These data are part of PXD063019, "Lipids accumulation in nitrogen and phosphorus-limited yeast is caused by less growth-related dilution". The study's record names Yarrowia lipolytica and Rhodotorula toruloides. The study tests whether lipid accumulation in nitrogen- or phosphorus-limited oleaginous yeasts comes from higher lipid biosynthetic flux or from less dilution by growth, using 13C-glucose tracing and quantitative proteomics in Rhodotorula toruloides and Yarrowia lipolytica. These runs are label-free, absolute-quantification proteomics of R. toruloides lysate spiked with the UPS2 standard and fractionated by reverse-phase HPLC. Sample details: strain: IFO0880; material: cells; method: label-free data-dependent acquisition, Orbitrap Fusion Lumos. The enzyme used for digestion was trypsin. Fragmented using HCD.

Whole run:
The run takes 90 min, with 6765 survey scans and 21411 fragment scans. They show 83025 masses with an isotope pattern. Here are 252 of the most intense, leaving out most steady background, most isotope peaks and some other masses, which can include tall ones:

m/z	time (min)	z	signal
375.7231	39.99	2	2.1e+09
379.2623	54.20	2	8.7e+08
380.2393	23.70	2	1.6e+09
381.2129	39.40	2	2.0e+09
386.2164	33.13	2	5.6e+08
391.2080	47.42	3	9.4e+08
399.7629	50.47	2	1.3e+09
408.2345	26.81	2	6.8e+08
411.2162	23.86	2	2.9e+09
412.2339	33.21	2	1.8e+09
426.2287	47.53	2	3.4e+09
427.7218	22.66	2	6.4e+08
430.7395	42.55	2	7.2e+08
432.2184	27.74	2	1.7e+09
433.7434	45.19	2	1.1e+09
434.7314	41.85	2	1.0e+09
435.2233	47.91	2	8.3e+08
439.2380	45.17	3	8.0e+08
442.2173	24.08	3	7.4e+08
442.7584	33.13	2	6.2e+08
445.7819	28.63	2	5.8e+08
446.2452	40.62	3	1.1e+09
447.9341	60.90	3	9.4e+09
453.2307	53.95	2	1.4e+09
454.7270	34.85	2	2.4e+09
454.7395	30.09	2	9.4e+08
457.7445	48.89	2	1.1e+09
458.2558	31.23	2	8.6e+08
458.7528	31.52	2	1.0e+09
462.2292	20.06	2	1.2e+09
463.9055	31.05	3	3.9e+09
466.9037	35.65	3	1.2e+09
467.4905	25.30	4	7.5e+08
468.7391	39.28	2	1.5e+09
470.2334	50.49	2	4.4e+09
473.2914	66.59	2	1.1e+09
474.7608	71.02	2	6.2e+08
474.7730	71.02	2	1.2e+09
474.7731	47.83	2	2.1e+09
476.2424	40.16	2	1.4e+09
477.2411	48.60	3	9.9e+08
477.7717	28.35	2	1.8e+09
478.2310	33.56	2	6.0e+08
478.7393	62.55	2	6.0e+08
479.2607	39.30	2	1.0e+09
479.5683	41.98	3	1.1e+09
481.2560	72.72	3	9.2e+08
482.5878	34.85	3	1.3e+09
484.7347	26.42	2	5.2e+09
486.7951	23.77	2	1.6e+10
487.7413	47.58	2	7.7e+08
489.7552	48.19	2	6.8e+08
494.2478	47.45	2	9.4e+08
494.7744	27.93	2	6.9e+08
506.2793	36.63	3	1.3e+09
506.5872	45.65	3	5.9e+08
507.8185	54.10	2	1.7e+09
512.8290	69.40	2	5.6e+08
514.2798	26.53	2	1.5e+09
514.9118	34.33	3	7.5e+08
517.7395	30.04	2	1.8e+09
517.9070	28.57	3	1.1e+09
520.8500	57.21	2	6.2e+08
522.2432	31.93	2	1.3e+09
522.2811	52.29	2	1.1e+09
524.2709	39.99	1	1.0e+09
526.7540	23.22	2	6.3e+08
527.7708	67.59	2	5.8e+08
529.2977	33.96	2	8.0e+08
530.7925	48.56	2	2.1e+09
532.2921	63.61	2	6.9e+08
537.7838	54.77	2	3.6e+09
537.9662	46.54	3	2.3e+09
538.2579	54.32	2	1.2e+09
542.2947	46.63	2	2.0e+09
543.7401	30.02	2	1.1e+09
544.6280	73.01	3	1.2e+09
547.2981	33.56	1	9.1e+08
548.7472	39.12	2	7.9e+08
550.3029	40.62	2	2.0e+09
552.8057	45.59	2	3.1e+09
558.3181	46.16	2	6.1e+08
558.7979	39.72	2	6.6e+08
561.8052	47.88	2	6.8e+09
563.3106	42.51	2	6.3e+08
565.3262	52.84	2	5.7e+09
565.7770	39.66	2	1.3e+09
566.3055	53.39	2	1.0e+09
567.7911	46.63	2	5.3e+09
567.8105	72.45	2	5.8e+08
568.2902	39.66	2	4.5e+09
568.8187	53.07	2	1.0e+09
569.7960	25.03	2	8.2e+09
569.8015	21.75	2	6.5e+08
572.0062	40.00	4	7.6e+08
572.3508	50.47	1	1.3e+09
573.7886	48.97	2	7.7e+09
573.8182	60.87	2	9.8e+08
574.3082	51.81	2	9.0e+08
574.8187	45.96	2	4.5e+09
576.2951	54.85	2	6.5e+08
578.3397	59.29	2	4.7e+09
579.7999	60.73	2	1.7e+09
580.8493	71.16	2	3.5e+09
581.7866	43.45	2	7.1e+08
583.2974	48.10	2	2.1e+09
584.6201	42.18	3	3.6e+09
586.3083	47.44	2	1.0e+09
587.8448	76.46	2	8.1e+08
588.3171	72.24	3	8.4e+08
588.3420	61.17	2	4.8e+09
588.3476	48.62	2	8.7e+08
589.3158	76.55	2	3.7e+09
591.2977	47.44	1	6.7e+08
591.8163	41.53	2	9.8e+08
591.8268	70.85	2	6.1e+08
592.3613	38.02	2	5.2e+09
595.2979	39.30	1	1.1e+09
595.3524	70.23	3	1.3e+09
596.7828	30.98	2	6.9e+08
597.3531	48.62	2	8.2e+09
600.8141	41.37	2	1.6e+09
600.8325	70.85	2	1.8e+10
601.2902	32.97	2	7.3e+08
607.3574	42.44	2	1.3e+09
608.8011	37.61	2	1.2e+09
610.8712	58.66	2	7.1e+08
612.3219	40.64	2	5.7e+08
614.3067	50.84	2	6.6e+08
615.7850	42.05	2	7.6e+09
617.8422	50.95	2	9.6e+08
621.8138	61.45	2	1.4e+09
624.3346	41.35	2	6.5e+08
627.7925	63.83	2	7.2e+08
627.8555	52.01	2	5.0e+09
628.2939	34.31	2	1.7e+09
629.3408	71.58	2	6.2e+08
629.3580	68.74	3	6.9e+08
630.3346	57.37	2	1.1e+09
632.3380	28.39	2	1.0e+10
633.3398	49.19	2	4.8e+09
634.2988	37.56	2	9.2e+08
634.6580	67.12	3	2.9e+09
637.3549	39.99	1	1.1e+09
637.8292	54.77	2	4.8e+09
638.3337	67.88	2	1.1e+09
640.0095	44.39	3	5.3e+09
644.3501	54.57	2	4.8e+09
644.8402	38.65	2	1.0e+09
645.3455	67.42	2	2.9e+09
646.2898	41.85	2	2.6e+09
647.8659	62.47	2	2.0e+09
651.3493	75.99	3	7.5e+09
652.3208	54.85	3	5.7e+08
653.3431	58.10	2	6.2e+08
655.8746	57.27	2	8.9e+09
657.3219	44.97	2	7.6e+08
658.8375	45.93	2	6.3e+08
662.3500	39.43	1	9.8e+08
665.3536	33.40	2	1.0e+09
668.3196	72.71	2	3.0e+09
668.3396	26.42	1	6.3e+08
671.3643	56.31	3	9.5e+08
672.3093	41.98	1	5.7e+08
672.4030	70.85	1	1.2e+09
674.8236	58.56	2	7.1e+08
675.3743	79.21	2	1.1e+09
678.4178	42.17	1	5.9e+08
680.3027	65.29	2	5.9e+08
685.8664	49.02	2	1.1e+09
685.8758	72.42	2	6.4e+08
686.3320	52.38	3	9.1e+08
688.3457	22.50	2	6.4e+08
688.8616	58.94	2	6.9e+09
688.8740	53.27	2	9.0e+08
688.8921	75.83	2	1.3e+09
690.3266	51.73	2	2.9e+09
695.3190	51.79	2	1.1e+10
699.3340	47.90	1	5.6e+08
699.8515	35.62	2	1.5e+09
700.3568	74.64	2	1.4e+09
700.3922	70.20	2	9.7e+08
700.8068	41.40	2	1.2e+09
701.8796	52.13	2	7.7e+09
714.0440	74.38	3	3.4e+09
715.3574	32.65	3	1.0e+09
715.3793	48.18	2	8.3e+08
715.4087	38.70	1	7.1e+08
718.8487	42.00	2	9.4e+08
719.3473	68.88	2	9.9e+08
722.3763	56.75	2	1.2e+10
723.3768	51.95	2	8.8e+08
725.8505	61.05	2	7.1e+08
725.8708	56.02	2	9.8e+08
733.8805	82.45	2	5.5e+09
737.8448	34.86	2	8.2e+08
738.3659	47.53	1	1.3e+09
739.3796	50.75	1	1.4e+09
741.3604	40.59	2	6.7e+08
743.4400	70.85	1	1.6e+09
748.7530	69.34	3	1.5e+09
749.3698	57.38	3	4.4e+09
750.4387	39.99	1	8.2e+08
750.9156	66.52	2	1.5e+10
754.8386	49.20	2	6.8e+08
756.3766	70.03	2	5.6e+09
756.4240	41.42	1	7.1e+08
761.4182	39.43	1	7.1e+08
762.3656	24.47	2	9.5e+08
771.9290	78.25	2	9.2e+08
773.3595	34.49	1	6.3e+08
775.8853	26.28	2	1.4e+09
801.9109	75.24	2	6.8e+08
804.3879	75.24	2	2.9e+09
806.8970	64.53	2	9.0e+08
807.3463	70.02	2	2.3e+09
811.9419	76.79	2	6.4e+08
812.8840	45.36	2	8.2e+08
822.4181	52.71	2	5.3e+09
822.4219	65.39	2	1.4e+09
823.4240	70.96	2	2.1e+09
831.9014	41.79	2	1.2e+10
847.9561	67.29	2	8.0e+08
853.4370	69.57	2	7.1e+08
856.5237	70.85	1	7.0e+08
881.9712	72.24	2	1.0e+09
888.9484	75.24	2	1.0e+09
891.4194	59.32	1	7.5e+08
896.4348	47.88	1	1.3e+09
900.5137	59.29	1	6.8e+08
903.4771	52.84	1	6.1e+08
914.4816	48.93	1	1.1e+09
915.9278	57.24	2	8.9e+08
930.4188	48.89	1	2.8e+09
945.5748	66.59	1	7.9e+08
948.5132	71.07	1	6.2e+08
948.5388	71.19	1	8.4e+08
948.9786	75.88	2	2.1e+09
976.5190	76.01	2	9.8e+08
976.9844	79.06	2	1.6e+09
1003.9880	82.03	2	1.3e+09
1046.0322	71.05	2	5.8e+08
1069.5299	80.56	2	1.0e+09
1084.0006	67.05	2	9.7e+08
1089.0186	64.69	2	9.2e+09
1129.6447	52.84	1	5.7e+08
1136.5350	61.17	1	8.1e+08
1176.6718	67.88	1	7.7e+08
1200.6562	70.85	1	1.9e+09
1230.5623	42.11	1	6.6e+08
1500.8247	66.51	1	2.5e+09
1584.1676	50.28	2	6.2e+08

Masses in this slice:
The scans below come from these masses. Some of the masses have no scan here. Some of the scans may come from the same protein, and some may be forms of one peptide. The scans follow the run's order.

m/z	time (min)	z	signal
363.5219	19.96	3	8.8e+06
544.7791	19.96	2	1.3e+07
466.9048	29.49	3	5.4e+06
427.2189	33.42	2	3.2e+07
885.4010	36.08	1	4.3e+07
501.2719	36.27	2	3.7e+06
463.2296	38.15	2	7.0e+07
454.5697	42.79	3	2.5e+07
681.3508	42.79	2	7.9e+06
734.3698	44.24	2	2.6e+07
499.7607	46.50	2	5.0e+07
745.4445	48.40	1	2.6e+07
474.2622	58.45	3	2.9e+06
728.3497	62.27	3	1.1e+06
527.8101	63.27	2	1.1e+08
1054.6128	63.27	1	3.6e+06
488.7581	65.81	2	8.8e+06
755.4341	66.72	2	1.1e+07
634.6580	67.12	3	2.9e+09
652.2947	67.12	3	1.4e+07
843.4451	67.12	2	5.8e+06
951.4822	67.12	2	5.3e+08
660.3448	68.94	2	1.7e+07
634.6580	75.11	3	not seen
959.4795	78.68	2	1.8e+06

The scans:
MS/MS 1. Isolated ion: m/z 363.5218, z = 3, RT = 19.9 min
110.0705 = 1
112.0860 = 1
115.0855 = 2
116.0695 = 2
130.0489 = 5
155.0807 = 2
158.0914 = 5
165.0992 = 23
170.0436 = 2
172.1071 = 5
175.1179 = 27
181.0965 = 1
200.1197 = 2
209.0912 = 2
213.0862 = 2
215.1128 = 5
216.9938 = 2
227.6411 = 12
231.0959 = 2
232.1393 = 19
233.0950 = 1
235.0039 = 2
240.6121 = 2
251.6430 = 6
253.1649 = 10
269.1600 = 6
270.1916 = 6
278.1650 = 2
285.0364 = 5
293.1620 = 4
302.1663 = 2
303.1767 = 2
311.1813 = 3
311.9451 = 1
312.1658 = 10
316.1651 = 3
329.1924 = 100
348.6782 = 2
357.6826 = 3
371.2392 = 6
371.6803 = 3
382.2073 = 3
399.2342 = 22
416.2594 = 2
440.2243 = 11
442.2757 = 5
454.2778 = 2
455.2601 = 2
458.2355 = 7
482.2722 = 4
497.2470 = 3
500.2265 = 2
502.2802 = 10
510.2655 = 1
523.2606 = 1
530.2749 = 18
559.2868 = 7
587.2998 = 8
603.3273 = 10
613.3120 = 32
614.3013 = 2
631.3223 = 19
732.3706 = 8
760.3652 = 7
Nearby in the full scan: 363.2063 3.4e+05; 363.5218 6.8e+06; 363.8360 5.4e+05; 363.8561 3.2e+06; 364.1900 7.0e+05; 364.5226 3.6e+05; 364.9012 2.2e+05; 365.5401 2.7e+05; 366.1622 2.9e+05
Rank 1: LREMTEPGR
Estimated probability: 0.99
Annotated peaks:
y3	329.19
b5-18	613.31
y1	175.12
y3^2	165.10
b3	399.23
y2	232.14
b5	631.32
b4	530.27
y4-18	440.22
a4	502.28
a5	603.33
b2-17	253.16
y3-17	312.17
a6	732.37
y5	559.29
b6	760.37
y4	458.24
a3	371.24
b2	270.19
y1-17	158.09
y2-17	215.11
b3-17	382.21
y3-18	311.18
b6-18^2	371.68
b5^2	316.17
b3^2	200.12
PG internal	155.08
TE internal	231.10
b5-17	614.30
TE-18 internal	213.09
R-17 immonium	112.09
MT internal	233.10

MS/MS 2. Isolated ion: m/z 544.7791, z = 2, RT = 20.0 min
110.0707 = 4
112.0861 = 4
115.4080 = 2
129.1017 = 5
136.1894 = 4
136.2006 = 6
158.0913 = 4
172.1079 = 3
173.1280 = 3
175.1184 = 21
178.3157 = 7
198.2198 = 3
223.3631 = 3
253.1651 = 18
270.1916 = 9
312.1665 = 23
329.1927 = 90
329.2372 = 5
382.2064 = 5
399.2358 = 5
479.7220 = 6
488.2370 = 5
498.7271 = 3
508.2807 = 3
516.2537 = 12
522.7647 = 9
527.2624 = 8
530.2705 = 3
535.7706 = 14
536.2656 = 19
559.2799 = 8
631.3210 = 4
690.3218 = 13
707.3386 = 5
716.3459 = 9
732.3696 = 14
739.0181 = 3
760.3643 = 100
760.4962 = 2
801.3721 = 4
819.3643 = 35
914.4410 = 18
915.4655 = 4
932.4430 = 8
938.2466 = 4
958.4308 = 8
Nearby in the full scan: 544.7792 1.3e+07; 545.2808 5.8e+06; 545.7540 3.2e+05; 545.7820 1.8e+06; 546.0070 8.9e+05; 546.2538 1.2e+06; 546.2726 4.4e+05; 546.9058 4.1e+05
Same neutral mass as scan 1, at another charge and at about the same time. The peaks in common include scan 1's b2, b3, b4, b5, b6, y1, y3 and y5.
Rank 1: LREMTEPGR
Estimated probability: 0.99
Annotated peaks:
b6	760.36
y3	329.19
y7	819.36
y3-17	312.17
y1	175.12
prec-17^2	536.27
b2-17	253.17
b8	914.44
a6	732.37
prec-18^2	535.77
y6	690.32
b2	270.19
y8-17	958.43
y5	559.28
y8-17^2	479.72
y8^2	488.24
b3-17	382.21
b3	399.24
y1-17	158.09
b5	631.32
R-17 immonium	112.09
b4	530.27

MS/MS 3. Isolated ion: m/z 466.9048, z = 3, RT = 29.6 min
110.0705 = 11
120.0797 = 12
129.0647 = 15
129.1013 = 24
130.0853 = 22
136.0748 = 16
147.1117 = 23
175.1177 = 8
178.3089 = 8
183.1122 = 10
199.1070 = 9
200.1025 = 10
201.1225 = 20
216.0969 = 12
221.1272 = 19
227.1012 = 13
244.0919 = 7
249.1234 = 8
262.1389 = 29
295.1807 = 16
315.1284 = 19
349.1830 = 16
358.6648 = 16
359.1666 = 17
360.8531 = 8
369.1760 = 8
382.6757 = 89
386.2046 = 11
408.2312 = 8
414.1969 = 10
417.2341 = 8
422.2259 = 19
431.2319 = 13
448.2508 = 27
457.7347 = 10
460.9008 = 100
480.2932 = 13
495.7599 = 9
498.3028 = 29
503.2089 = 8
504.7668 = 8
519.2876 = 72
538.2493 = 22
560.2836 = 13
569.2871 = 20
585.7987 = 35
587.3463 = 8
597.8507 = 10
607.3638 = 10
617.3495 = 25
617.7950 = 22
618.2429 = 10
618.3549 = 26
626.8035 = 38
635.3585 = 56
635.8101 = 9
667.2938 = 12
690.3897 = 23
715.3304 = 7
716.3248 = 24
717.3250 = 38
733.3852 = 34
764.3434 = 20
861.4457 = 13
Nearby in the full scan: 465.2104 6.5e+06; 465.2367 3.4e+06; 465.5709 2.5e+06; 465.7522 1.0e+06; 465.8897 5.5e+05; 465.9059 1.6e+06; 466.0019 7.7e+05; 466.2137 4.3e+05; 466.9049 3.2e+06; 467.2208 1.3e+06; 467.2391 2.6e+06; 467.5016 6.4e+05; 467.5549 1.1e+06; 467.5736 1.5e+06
Rank 1: EVLRHPEFEDK
Estimated probability: 0.99
Annotated peaks:
prec-18^3	460.90
y6^2	382.68
b5	635.36
b10^2	626.80
y9^2	585.80
b4	498.30
y2	262.14
b5-18	617.35
y1-18	129.10
y1	147.11
y1-17	130.09
y4	538.25
b10-18^2	617.80
b9^2	569.29
a2	201.12
y6	764.34
b7-18^2	422.23
PE internal	227.10
b9-18^2	560.28
b7^2	431.23
b7	861.45
b4-18	480.29
F immonium	120.08
y5	667.29
H immonium	110.07
a5	607.36
PEFED internal	618.24
PE-28 internal	199.11
b8-18^2	495.76
b8^2	504.77
PEFE internal	503.21

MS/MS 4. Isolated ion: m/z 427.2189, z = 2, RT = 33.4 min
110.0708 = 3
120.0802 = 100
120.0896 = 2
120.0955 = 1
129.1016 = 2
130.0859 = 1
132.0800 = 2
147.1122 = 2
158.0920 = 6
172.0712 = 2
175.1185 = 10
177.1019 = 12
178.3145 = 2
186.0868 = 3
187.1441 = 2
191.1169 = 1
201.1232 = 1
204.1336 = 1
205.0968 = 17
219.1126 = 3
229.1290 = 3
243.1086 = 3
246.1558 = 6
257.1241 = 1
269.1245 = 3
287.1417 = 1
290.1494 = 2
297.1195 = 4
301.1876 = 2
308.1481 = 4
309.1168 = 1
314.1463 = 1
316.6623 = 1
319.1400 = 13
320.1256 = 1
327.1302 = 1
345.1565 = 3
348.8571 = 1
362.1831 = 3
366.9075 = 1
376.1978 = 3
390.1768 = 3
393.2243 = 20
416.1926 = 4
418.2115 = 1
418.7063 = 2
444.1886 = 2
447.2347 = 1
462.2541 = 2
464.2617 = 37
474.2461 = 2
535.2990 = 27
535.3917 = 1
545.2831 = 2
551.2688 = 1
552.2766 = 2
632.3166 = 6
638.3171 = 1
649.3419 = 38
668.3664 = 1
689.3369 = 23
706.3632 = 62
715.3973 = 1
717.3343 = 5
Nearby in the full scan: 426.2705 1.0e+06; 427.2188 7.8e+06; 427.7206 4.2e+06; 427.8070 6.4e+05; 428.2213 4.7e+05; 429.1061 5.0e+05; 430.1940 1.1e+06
Rank 1: FGNAAFAR
Estimated probability: 0.99
Annotated peaks:
F immonium	120.08
y7	706.36
y6	649.34
y4	464.26
y5	535.30
y7-17	689.34
y3	393.22
b2	205.10
b3	319.14
a2	177.10
y1	175.12
y6-17	632.32
y2	246.16
y1-17	158.09
b4	390.18
NA internal	186.09
y3-17	376.20
y2-17	229.13
a4	362.18
GNA internal	243.11
AF internal	219.11
prec-17^2	418.71
GN internal	172.07
b5-17	444.19
AAF internal	290.15
y4-17	447.23
NAA internal	257.12
GNAA internal	314.15
prec-18^2	418.21
AF-28 internal	191.12
y6-17^2	316.66

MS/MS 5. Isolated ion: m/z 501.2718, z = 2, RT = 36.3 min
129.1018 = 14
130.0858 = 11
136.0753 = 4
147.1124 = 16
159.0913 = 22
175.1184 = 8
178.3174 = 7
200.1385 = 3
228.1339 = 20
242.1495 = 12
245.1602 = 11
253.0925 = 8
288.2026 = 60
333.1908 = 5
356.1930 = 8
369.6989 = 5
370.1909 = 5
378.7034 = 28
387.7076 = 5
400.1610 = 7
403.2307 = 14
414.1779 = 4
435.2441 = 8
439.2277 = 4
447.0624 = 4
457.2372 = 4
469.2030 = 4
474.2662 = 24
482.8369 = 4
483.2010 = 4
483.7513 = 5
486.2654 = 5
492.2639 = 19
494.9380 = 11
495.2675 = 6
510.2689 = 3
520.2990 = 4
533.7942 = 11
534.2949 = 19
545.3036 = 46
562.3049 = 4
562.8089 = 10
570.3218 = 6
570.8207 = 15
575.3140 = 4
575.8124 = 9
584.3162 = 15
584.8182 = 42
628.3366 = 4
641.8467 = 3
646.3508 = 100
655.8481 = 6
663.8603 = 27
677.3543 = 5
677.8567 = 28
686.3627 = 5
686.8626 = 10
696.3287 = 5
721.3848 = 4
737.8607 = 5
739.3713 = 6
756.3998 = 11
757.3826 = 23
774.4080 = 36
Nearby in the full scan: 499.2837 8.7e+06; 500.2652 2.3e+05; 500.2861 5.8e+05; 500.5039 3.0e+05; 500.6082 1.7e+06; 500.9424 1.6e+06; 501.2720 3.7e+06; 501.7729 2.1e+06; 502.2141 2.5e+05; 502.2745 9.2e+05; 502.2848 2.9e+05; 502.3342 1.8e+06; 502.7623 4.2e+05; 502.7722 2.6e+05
Rank 1: GGLQTAADLR
Estimated probability: 0.99
Annotated peaks:
y6	646.35
y2	288.20
y5	545.30
y7	774.41
y7-18^2	378.70
y4	474.27
y7-17	757.38
b3	228.13
prec-18^2	492.26
y3	403.23
LQ internal	242.15
y7-18	756.40
b4	356.19
y8-18^2	435.24
y1	175.12
y7^2	387.71
b8-18	696.33
b5	457.24
y6-18	628.34
b5-18	439.23
a3	200.14
b6-18	510.27

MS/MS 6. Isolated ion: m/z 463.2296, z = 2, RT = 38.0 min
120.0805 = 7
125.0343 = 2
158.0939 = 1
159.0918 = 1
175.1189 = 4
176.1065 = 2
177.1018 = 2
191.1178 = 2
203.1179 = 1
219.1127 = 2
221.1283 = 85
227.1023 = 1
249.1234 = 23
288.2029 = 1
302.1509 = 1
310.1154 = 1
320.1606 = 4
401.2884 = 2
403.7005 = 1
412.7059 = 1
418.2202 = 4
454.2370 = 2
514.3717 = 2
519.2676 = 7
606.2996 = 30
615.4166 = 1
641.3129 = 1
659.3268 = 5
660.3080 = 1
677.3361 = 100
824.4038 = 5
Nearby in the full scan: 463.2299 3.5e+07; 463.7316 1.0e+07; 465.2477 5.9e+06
Rank 1: TFASTGWR
Estimated probability: 0.99
Annotated peaks:
y6	677.34
a2	221.13
y5	606.30
b2	249.12
F immonium	120.08
y4	519.27
y7	824.40
y6-18	659.33
y3	418.22
y1	175.12
b3	320.16
FA internal	219.11
FA-28 internal	191.12
y7-18^2	403.70
y7^2	412.71
W immonium	159.09
y1-17	158.09
y6-17	660.31
b3-18	302.15

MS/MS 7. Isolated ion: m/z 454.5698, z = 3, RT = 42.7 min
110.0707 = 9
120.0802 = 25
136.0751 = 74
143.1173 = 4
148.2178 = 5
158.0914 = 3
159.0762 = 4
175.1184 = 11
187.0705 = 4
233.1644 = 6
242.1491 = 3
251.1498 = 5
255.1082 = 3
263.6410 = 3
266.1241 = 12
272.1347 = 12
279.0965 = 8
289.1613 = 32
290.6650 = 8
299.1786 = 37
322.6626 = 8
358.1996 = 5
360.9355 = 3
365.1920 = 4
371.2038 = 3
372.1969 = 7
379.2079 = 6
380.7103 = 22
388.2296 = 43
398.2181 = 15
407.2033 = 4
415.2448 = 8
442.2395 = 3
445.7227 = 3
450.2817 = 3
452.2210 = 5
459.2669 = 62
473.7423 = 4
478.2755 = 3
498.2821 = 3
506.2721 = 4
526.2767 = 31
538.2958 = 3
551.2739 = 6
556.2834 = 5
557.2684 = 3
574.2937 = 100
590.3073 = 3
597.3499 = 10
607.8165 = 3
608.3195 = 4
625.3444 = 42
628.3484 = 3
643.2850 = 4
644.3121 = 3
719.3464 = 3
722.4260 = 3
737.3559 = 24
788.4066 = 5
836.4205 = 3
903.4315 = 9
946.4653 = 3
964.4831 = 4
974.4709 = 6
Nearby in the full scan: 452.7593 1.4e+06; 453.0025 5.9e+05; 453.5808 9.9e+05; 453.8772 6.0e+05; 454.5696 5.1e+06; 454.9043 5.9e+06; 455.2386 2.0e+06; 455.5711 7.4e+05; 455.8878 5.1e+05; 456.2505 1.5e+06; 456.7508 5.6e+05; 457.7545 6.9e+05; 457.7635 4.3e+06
Rank 1: FLHQVYDAVNR
Estimated probability: 0.99
Annotated peaks:
y5	574.29
Y immonium	136.08
y4	459.27
y3	388.23
b5	625.34
y2	289.16
b4	526.28
F immonium	120.08
y6	737.36
b3	398.22
y2-17	272.13
HQ internal	266.12
y1	175.12
a5	597.35
H immonium	110.07
b7	903.43
YD internal	279.10
b8	974.47
LHQ internal	379.21
y9^2	551.27
a2	233.16
y5-18	556.28
b6	788.41
LH internal	251.15
b7^2	452.22
b5-17	608.32
HQV internal	365.19
DA internal	187.07
y8	964.48
DA-28 internal	159.08
y8-18^2	473.74
y7	836.42
b4^2	263.64
y6-18	719.35
LHQV internal	478.28
a4	498.28
y3-17	371.20
y5-17	557.27
y8-18	946.47
y1-17	158.09
y10^2	607.82
y4-17	442.24

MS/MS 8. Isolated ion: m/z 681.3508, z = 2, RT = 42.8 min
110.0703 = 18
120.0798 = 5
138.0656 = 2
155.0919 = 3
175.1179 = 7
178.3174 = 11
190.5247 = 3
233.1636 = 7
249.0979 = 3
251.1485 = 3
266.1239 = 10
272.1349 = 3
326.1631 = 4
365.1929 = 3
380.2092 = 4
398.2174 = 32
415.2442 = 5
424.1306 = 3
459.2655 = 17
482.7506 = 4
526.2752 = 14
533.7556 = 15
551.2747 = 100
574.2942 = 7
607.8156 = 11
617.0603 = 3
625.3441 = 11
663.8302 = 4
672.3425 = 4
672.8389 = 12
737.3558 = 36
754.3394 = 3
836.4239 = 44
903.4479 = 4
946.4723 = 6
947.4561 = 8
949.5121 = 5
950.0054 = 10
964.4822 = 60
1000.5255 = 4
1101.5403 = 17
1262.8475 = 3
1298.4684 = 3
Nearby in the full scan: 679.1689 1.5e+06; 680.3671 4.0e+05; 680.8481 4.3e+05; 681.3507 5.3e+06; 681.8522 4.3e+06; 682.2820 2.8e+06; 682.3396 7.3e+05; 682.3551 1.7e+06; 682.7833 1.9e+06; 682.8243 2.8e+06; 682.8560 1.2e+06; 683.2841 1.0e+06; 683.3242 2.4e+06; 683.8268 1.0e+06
The same neutral mass as scan 7, at another charge and at about the same time. Recurring here: scan 7's y1, y4, y5, y6, y7, y8, y9^2 and y10^2.
Rank 1: FLHQVYDAVNR
Estimated probability: 0.99
Annotated peaks:
y9^2	551.27
y8	964.48
y7	836.42
y6	737.36
b3	398.22
H immonium	110.07
y4	459.27
y9	1101.54
b4	526.28
prec-17^2	672.84
y10^2	607.82
b5	625.34
HQ internal	266.12
y8-17	947.46
a2	233.16
y5	574.29
y1	175.12
y8-18	946.47
F immonium	120.08
prec-18^2	672.34
b3-18	380.21
y2-17	272.13
HQV internal	365.19
LH internal	251.15

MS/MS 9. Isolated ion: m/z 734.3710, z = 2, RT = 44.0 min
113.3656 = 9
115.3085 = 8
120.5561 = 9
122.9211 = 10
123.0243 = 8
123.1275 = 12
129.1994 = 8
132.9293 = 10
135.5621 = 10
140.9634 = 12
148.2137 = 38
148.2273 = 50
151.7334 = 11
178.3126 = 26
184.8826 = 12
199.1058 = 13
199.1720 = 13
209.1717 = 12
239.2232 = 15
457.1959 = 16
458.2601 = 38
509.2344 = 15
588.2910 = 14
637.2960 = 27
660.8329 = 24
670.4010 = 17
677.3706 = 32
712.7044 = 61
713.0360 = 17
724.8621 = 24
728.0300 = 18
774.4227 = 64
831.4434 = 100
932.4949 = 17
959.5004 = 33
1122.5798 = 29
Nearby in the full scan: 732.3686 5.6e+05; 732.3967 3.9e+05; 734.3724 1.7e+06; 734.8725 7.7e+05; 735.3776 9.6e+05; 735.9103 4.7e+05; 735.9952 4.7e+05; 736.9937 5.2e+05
Rank 1: FPTYQGPPPPPNR
Estimated probability: 0.99
Annotated peaks:
y8	831.44
y7	774.42
y9	959.50
y6	677.37
b5	637.30
y12^2	660.83
b4	509.23

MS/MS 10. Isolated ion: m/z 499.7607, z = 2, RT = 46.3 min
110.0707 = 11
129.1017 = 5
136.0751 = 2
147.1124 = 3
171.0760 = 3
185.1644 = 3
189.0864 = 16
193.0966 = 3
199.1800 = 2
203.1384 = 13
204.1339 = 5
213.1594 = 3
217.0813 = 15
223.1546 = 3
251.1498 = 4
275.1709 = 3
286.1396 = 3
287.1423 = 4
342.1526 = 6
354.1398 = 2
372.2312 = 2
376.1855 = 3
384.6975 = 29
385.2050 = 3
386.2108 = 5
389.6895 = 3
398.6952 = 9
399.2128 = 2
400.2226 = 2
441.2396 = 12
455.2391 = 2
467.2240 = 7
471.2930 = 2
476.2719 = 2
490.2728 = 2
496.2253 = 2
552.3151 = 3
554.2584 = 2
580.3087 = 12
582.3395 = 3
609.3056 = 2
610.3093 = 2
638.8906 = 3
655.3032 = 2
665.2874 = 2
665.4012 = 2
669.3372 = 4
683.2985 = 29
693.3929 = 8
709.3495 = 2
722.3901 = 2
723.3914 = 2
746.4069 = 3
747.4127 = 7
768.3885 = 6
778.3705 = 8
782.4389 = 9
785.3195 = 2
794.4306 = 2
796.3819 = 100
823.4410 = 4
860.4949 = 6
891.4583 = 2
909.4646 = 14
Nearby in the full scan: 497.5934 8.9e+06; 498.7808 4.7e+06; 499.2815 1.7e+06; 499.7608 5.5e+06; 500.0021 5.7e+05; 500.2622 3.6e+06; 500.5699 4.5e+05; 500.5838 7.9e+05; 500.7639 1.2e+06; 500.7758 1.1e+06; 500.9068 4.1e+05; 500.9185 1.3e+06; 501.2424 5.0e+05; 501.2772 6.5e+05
Rank 1: SELSHELIA
Estimated probability: 0.95
Annotated peaks:
b7	796.38
b6	683.30
a2	189.09
b2	217.08
b8	909.46
y2	203.14
H immonium	110.07
y7	782.44
b7^2	398.70
b7-18	778.37
ELSH internal	467.22
a7	768.39
b6^2	342.15
b7-18^2	389.69
b5	554.26
b6-18	665.29
SHE internal	354.14
a6	655.30
b8^2	455.24
b8-18	891.46

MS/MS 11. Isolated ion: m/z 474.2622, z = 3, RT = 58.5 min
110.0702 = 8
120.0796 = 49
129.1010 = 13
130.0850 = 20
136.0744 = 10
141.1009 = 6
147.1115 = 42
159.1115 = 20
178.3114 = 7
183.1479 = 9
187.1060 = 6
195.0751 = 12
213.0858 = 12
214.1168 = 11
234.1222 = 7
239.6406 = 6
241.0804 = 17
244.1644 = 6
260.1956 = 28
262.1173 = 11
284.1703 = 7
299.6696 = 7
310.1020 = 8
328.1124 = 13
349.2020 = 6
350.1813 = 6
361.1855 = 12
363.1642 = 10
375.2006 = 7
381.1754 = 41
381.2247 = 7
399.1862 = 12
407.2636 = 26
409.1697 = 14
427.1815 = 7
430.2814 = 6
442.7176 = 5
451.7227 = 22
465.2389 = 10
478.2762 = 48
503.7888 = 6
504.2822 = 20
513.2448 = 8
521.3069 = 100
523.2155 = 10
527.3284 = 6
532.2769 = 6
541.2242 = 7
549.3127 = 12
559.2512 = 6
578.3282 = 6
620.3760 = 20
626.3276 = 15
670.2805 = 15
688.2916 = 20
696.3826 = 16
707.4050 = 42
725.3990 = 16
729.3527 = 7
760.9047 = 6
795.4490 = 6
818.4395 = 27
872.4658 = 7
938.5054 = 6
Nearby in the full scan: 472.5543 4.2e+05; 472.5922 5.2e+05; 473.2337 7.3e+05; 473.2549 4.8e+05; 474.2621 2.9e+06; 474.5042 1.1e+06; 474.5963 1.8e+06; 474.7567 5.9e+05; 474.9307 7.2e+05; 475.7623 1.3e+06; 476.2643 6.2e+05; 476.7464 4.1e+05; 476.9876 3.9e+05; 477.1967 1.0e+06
Rank 1: FDHLIVFAPPHK
Estimated probability: 0.99
Annotated peaks:
F immonium	120.08
y4	478.28
y1	147.11
y1-17	130.09
y6	696.38
b6	725.40
b5	626.33
y1-18	129.10
y5	549.31
H immonium	110.07
b4	513.24
y3	381.22
b7	872.47
y2	284.17
y7	795.45
y4^2	239.64

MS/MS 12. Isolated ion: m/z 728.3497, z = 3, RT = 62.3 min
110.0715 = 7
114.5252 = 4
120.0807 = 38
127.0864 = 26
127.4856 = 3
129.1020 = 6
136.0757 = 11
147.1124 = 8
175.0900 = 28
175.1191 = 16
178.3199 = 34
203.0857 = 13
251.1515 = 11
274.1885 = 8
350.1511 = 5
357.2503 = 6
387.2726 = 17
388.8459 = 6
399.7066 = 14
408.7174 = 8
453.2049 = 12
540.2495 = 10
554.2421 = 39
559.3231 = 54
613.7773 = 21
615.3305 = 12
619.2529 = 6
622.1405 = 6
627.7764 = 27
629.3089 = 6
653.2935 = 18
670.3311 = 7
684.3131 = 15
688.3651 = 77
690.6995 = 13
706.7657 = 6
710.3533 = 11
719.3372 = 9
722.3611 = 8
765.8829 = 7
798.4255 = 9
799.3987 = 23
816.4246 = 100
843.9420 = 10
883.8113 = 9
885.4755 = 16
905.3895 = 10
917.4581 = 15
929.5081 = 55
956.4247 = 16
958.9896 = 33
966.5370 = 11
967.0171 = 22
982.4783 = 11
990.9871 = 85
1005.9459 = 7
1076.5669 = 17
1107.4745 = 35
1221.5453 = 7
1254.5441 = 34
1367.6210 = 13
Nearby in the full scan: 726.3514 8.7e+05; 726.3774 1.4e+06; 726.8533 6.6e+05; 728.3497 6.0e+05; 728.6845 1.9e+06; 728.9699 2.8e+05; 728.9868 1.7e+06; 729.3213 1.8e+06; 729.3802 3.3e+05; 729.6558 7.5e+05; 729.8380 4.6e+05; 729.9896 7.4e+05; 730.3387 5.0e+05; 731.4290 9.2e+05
Rank 1: AMFM(+15.99)RPGGNEFLQEGDIVR
Estimated probability: 0.99
Annotated peaks:
y7	816.42
y17^2	990.99
y6	688.37
y8	929.51
y5	559.32
b10^2	554.24
F immonium	120.08
b10	1107.47
b11	1254.54
y17-64^2	958.99
a2	175.09
b11^2	627.78
y7-17	799.40
b5	653.29
y3	387.27
y1	175.12
y16^2	917.46
b12^2	684.31
y7-18^2	399.71
b2	203.09
b12	1367.62
y17-17^2	982.48
y15^2	843.94
y7^2	408.72
y2	274.19
y14^2	765.88
b3	350.15

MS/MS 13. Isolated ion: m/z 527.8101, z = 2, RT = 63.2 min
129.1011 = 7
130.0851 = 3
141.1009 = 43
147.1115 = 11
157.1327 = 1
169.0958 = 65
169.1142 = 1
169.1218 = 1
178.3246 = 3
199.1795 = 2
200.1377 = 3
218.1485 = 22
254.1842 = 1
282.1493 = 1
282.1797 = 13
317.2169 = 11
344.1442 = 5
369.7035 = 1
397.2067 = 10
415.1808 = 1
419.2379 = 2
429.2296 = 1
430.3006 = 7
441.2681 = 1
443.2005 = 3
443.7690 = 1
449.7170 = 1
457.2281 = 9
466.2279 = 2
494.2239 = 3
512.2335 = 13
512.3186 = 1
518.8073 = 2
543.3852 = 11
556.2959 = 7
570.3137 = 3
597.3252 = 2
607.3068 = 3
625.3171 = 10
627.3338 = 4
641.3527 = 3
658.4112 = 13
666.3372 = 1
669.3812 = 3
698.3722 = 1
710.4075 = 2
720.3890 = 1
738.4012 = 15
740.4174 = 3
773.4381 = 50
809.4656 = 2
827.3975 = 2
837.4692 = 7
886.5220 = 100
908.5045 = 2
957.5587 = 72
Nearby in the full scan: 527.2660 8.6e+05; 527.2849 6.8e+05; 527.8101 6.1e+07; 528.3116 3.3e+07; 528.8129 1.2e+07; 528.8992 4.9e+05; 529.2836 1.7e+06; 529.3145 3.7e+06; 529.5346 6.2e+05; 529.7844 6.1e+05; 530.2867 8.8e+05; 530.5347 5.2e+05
Rank 1: PAIDDILVAK
Estimated probability: 0.99
Annotated peaks:
y8	886.52
y9	957.56
b2	169.10
y7	773.44
a2	141.10
y2	218.15
b7	738.40
b3	282.18
b5	512.23
y6	658.41
y1	147.11
y3	317.22
y5	543.39
b4	397.21
b6	625.32
IDDI internal	457.23
y4	430.30
y1-18	129.10
b8	837.47
IDD internal	344.14
y1-17	130.09
b5-18	494.22
y2-18	200.14
b6-18	607.31
prec-18^2	518.81
b9	908.50
a7	710.41
a6	597.33
b7-18	720.39
AIDD internal	415.18
y8^2	443.77
DILV internal	441.27
a3	254.18

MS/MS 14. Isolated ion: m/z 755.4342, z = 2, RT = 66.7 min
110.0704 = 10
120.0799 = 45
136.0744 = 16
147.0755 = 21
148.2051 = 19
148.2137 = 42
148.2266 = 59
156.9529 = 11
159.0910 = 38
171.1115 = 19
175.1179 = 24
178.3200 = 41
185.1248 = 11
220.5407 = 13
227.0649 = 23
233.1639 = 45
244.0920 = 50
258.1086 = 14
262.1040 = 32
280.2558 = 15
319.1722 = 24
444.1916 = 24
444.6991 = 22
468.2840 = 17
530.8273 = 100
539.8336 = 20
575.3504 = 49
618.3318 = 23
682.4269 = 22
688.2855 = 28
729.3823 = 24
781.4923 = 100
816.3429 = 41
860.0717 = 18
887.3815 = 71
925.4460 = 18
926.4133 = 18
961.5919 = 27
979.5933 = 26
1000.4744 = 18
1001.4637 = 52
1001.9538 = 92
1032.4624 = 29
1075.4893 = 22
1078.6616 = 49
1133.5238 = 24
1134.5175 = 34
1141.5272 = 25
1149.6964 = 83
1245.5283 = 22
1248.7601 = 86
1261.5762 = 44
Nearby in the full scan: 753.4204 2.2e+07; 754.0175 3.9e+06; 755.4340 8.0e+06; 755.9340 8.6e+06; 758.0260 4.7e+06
Rank 1: RIVIAEVPTVAVEN
Estimated probability: 0.85
Alternatives: anything else - 0.15
Annotated peaks:
b10-18^2	530.83
b7	781.49
b12	1248.76
b11	1149.70
y2-18	244.09
b10	1078.66
b11^2	575.35
y2	262.10
b9-18	961.59
b9	979.59
y7	729.38
b6	682.43
b10^2	539.83
PTVAV internal	468.28

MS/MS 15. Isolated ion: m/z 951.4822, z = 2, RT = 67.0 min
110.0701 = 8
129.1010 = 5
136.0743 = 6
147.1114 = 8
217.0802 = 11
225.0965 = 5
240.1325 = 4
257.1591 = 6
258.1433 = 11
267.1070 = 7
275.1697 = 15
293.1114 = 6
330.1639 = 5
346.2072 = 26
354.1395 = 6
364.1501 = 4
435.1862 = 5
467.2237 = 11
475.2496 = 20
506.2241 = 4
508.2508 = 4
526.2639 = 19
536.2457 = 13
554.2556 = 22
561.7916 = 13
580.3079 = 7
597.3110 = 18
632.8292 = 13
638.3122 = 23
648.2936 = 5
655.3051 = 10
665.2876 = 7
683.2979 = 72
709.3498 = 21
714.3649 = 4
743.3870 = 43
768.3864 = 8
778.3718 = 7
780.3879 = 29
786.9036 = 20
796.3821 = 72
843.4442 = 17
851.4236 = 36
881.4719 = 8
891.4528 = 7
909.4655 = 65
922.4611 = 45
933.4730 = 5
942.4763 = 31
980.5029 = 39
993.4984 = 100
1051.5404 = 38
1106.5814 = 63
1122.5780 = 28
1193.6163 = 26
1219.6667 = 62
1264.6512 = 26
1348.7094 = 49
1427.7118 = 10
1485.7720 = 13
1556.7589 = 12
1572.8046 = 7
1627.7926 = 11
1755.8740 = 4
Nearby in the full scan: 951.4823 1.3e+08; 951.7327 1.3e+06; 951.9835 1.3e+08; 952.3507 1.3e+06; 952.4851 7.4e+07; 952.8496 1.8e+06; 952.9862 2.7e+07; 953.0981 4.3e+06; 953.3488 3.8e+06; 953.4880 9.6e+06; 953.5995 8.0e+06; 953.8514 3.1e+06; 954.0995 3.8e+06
Against scan 10, this peptide measures about 903.44 Da heavier. Shared peaks include scan 10's b2, b5, b6, b7 and b8. Shifted by that mass: that scan's y2 to 1106.58 (y11 here).
Rank 1: SELSHELIAAAAAYEAQK
Estimated probability: 0.99
Annotated peaks:
y10	993.50
b7	796.38
b6	683.30
b8	909.47
y11	1106.58
y12	1219.67
y13	1348.71
y9	922.46
y14^2	743.39
b9	980.50
b10	1051.54
y8	851.42
prec-18^2	942.48
y7	780.39
b11	1122.58
b12	1193.62
y3	346.21
b13	1264.65
y5	638.31
b5	554.26
y6	709.35
y15^2	786.90
y4	475.25
a5	526.26
b12^2	597.31
y16^2	843.44
y2	275.17
b11^2	561.79
b13^2	632.83
b5-18	536.25
y14	1485.77
b15	1556.76
b16	1627.79
b2	217.08
y2-17	258.14
ELSH internal	467.22
a6	655.31
b14	1427.71
a7	768.39
a8	881.47
y1	147.11
H immonium	110.07
y15	1572.80
HE internal	267.11
b7-18	778.37
b8-18	891.45
b6-18	665.29
Y immonium	136.07
y2-18	257.16
SHE internal	354.14
YE internal	293.11
y1-18	129.10
b3	330.16
SH internal	225.10
AAYE internal	435.19
AYE internal	364.15
b14^2	714.36

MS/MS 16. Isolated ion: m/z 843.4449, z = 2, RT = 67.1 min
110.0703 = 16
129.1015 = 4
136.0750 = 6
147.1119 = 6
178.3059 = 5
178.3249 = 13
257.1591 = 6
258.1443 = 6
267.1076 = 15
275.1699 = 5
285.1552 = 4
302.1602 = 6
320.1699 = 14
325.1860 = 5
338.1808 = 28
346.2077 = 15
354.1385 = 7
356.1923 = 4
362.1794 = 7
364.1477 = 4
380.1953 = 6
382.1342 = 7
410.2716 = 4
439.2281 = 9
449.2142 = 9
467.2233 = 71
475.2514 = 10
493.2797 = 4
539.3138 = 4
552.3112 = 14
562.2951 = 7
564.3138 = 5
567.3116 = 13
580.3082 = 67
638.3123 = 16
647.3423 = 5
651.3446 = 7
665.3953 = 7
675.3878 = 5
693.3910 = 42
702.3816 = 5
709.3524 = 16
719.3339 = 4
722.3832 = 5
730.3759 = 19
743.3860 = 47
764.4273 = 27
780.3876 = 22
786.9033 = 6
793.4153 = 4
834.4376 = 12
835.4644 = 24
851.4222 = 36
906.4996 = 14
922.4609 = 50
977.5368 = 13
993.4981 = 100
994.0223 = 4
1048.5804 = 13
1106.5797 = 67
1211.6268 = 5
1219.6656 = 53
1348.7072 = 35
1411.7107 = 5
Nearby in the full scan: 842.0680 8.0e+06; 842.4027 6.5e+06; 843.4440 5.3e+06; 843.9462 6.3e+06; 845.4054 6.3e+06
Compared with scan 15, the neutral mass is about 216.07 Da lighter. The two peak together, so the shorter may have broken off the longer in the ion source. The peaks in common include scan 15's y8, y9, y10, y11, y12, y13, y14^2 and y15^2. Shifted by that mass: scan 15's b5 to 338.18 (b3 here), b6 to 467.22 (b4 here), b7 to 580.31 (b5 here), b8 to 693.39 (b6 here), b9 to 764.43 (b7 here).
Rank 1: LSHELIAAAAAYEAQK
Estimated probability: 0.99
Annotated peaks:
y10	993.50
b4	467.22
y11	1106.58
b5	580.31
y12	1219.67
y9	922.46
y14^2	743.39
b6	693.39
y8	851.42
y13	1348.71
b3	338.18
b7	764.43
b8	835.46
y7	780.39
y5	638.31
H immonium	110.07
y6	709.35
y3	346.21
HE internal	267.11
b3-18	320.17
b9	906.50
a5	552.31
b10	977.54
b11	1048.58
prec-18^2	834.44
y4	475.25
a4	439.23
b4-18	449.21
SHE internal	354.14
a6	665.40
b5-18	562.30
y2-17	258.14
y2-18	257.16
y1	147.11
Y immonium	136.08
y15^2	786.90
b14	1411.71
y2	275.17
b12	1211.63
AAAA internal	285.16
AYE internal	364.15
y1-18	129.10

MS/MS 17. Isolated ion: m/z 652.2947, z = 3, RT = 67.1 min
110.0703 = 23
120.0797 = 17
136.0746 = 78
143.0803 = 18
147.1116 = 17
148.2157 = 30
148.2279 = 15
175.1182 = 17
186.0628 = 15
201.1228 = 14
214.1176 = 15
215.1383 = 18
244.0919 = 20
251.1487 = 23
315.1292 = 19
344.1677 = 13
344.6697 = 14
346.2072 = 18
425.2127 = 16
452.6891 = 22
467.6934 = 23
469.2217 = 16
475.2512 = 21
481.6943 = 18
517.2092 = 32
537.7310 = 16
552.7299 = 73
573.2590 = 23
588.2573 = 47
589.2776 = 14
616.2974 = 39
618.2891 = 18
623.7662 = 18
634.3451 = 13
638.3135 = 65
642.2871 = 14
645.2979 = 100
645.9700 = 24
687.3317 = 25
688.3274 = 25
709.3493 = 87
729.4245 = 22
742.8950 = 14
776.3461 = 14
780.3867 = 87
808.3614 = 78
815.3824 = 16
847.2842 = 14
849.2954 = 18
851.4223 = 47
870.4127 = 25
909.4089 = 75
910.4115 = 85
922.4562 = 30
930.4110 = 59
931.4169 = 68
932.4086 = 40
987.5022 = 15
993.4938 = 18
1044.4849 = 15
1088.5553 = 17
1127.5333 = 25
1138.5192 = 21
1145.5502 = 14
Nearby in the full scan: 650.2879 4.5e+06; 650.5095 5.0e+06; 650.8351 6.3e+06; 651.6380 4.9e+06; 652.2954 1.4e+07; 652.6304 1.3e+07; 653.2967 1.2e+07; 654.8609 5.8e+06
Against scan 15, the neutral mass is about 52.91 Da heavier. Recurring here: scan 15's y3, y4, y5, y6, y7, y8, y9 and y10. Moved by the same mass, divided by the ion's charge: that scan's b7 to 849.30, b12^2 to 623.77.
Rank 1: SELSHELIAAAAAYEAQK + an iron(III) ion in place of three protons (+52.911 Da) (site open)
Estimated probability: 0.90
Annotated peaks:
y6	709.35
y7	780.39
Y immonium	136.07
b10^2	552.73
y5	638.31
y8	851.42
b9^2	517.21
y9	922.46
H immonium	110.07
y4	475.25
y3	346.21
b8^2	481.69
b12^2	623.77
b7	849.30
y10	993.49
y11-18	1088.56
y1	147.11
AAA internal	214.12

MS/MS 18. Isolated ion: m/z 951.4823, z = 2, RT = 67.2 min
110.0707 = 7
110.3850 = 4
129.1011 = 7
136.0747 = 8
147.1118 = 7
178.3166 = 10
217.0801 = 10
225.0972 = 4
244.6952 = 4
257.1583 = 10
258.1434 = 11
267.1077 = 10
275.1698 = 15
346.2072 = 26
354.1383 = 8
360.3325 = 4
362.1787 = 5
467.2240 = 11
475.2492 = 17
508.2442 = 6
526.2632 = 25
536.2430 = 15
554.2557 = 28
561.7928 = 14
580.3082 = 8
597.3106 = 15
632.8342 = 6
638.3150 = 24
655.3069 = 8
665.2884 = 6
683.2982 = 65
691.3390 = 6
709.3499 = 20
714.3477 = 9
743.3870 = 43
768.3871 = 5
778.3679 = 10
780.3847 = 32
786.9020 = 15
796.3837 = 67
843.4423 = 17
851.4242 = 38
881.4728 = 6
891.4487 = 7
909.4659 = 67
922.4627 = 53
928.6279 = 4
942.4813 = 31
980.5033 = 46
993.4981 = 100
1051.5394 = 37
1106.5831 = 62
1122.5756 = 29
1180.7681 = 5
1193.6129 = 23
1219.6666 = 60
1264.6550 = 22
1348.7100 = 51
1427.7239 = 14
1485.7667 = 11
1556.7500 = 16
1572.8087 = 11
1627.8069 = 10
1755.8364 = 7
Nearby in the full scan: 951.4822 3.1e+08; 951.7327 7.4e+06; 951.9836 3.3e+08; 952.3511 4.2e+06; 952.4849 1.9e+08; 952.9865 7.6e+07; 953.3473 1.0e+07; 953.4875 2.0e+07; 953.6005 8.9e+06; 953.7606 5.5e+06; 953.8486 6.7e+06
The same precursor as scan 15 and at about the same time. Recurring here: scan 15's y11, y12, y13, y14, y14^2, y15, y15^2 and y16^2.
Rank 1: SELSHELIAAAAAYEAQK
Estimated probability: 0.99
Annotated peaks:
y10	993.50
b7	796.38
b8	909.47
b6	683.30
y11	1106.58
y12	1219.67
y9	922.46
y13	1348.71
b9	980.50
y14^2	743.39
y8	851.42
b10	1051.54
y7	780.38
prec-18^2	942.48
b11	1122.58
b5	554.26
y3	346.21
a5	526.26
y5	638.32
b12	1193.61
b13	1264.66
y6	709.35
y16^2	843.44
y4	475.25
b15	1556.75
y15^2	786.90
b12^2	597.31
b5-18	536.24
y2	275.17
b11^2	561.79
b14	1427.72
y15	1572.81
y2-17	258.14
ELSH internal	467.22
y14	1485.77
b7-18	778.37
b2	217.08
HE internal	267.11
b16	1627.81
y2-18	257.16
Y immonium	136.07
a6	655.31
SHE internal	354.14
y1	147.11
y1-18	129.10
H immonium	110.07
b8-18	891.45
b17	1755.84
b13^2	632.83
b6-18	665.29
a8	881.47
y6-18	691.34
a7	768.39
SH internal	225.10

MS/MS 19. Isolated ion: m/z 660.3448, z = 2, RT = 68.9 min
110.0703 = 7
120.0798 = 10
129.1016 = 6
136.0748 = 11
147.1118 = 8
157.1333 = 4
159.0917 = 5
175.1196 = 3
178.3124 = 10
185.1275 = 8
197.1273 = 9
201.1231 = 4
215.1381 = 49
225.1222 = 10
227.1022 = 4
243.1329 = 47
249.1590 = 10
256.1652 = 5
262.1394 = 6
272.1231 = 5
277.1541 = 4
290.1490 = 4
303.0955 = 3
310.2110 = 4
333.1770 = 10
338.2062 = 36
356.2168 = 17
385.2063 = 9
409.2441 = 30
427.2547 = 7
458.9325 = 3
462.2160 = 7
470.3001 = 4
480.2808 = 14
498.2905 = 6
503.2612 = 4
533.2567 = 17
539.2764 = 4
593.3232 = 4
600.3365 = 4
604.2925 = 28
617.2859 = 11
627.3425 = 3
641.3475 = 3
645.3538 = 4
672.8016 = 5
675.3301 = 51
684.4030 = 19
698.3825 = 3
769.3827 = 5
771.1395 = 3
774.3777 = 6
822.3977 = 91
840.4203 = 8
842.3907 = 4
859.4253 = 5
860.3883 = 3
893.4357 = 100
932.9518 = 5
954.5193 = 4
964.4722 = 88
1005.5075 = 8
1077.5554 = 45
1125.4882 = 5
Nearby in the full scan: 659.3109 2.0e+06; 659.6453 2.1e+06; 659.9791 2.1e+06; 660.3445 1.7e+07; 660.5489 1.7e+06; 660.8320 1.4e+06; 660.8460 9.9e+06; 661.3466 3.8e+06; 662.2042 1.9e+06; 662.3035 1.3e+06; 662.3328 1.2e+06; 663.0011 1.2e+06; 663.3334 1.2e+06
Rank 1: ELLAAFAAAEADK
Estimated probability: 0.99
Annotated peaks:
y9	893.44
y8	822.40
y10	964.47
y7	675.33
a2	215.14
b2	243.13
y11	1077.56
b3-18	338.21
b4-18	409.24
y6	604.29
y5	533.26
b3	356.22
b5-18	480.28
F immonium	120.08
b2-18	225.12
y3	333.18
LA internal	185.13
y1	147.11
b4	427.25
y4	462.22
y1-18	129.10
y2	262.14
b5	498.29
LAA internal	256.17
AAE internal	272.12
AAF internal	290.15
b6	645.35
LA-28 internal	157.13
a5	470.30
y11^2	539.28
b7-18	698.38
b6-18	627.34

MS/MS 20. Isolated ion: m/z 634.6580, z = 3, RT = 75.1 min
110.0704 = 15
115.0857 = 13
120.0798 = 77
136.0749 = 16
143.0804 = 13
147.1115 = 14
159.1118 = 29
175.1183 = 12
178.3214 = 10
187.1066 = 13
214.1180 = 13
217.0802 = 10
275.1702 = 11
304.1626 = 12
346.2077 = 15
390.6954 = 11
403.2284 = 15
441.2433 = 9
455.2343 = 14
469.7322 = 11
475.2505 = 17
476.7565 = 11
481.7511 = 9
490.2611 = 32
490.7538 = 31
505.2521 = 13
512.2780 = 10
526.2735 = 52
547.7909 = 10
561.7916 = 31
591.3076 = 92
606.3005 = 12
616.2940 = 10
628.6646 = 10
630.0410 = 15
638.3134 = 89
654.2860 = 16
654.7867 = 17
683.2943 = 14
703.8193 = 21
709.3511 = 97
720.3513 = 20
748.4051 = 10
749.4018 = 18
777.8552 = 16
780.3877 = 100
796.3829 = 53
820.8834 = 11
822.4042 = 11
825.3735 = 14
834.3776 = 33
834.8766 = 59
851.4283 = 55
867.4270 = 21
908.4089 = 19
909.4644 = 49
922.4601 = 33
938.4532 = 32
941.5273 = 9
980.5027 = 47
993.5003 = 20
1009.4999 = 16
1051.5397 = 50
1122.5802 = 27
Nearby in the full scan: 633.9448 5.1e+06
Same neutral mass as scan 18, at another charge, but 8 min later. Shared peaks include scan 18's y3, y4, y5, y6, y7, y8, y9 and y10.
Rank 1: SELSHELIAAAAAYEAQK
Estimated probability: 0.99
Annotated peaks:
y7	780.39
y6	709.35
y5	638.31
y8	851.43
b7	796.38
b10^2	526.27
b10	1051.54
b8	909.46
b9	980.50
y9	922.46
b11^2	561.79
b9^2	490.75
b11	1122.58
y10	993.50
y4	475.25
Y immonium	136.07
H immonium	110.07
y3	346.21
y1	147.11
b6	683.29
b8^2	455.23
AA internal	143.08
AA-28 internal	115.09
AAA internal	214.12
y7^2	390.70
y2	275.17
b2	217.08
b9-18^2	481.75

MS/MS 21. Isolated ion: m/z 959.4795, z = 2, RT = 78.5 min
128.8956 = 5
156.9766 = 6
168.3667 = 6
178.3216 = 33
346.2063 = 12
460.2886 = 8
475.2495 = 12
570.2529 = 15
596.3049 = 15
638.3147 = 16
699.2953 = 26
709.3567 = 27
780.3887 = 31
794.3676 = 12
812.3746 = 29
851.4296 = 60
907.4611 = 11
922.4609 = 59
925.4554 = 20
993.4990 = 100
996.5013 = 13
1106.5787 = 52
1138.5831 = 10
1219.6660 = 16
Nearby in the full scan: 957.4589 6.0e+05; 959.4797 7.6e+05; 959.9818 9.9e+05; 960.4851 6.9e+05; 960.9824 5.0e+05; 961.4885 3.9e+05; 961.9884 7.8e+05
Relative to scan 20, this peptide measures about 15.99 Da heavier. Shared peaks include that scan's y3, y4, y5, y6, y7, y8, y9 and y10. Shifted by that mass: that scan's b6 to 699.30, b7 to 812.37, b8 to 925.46, b9 to 996.50, b11 to 1138.58.
Rank 1: SELSH(+15.99)ELIAAAAAYEAQK
Estimated probability: 0.70
Alternatives: anything else - 0.30
Annotated peaks:
y10	993.50
y8	851.43
y9	922.46
y11	1106.58
y7	780.39
b7	812.37
y6	709.36
b6	699.30
b8	925.46
y12	1219.67
y5	638.31
b12-18^2	596.30
b5	570.25
b9	996.50
y3	346.21
y4	475.25
b7-18	794.37
b8-18	907.46
b11	1138.58

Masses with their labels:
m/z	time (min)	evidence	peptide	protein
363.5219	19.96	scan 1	LREMTEPGR	Protein DOM34 homolog (A0A0K3CKD3)
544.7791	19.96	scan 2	LREMTEPGR	Protein DOM34 homolog (A0A0K3CKD3)
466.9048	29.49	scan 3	EVLRHPEFEDK	DNA-directed RNA polymerases I and III subunit RPAC1 (A0A0K3CPU6)
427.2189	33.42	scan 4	FGNAAFAR	DNA-directed RNA polymerases I and III subunit RPAC1 (A0A0K3CPU6)
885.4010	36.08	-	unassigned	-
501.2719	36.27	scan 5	GGLQTAADLR	Pre-mRNA-splicing factor CWC26 (A0A511KAI3)
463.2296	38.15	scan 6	TFASTGWR	BY PROTMAP: gi|472586077|gb|EMS23619.1| aspartate aminotransferase [Rhodosporidium toruloides NP11] (A0A0K3C775)
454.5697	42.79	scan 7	FLHQVYDAVNR	Protein DOM34 homolog (A0A0K3CKD3)
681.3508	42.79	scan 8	FLHQVYDAVNR	Protein DOM34 homolog (A0A0K3CKD3)
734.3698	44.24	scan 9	FPTYQGPPPPPNR	Pre-mRNA-splicing factor CWC26 (A0A511KAI3)
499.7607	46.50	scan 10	SELSHELIA	Phosphoglycerate mutase family protein (A0A2T0A1F5)
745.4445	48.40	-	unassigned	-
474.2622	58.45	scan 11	FDHLIVFAPPHK	DNA-directed RNA polymerases I and III subunit RPAC1 (A0A0K3CPU6)
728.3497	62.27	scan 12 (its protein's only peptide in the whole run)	AMFM(+15.99)RPGGNEFLQEGDIVR	Glutathione hydrolase (A0A0K3CRJ7) (rests on one peptide)
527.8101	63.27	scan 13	PAIDDILVAK	DNA-directed RNA polymerases I and III subunit RPAC1 (A0A0K3CPU6)
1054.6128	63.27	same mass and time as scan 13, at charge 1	PAIDDILVAK	DNA-directed RNA polymerases I and III subunit RPAC1 (A0A0K3CPU6)
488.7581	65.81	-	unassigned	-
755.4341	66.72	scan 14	RIVIAEVPTVAVEN	DNA-directed RNA polymerases I and III subunit RPAC1 (A0A0K3CPU6)
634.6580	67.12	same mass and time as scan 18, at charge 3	SELSHELIAAAAAYEAQK	Phosphoglycerate mutase family protein (A0A2T0A1F5)
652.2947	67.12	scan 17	SELSHELIAAAAAYEAQK and an iron(III) ion in place of three protons (+52.911 Da), position not fixed by the fragments	Phosphoglycerate mutase family protein (A0A2T0A1F5)
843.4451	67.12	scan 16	LSHELIAAAAAYEAQK	Phosphoglycerate mutase family protein (A0A2T0A1F5)
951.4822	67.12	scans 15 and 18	SELSHELIAAAAAYEAQK	Phosphoglycerate mutase family protein (A0A2T0A1F5)
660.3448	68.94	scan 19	ELLAAFAAAEADK	Phosphoglycerate mutase family protein (A0A2T0A1F5)
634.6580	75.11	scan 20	SELSHELIAAAAAYEAQK	Phosphoglycerate mutase family protein (A0A2T0A1F5)
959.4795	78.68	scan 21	SELSH(+15.99)ELIAAAAAYEAQK (uncertain)	Phosphoglycerate mutase family protein (A0A2T0A1F5), if the peptide is right

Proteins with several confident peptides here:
- Scans 1, 2, 7 and 8: 2 peptides of Protein DOM34 homolog (FGENESH: predicted gene_9.359, A0A0K3CKD3). These scans cover residues 156-164 and 218-228 of its 433 residues.
- Scans 3, 4, 11, 13 and 14: 5 peptides of DNA-directed RNA polymerases I and III subunit RPAC1 (FGENESH: predicted gene_13.171, A0A0K3CPU6). These scans cover residues 115-128, 229-238, 319-329, 460-471 and 644-651 of its 797 residues.
- Scans 5 and 9: 2 peptides of Pre-mRNA-splicing factor CWC26 (Rt10032_c03g1358, A0A511KAI3). These scans cover residues 127-136 and 280-292 of its 336 residues.
- Scans 10, 15, 16, 17, 18, 19 and 20: 4 peptides of Phosphoglycerate mutase family protein (AAT19DRAFT_9949, A0A2T0A1F5). These scans cover residues 24-41 and 61-73 of its 105 residues. Scan 21 may belong here too.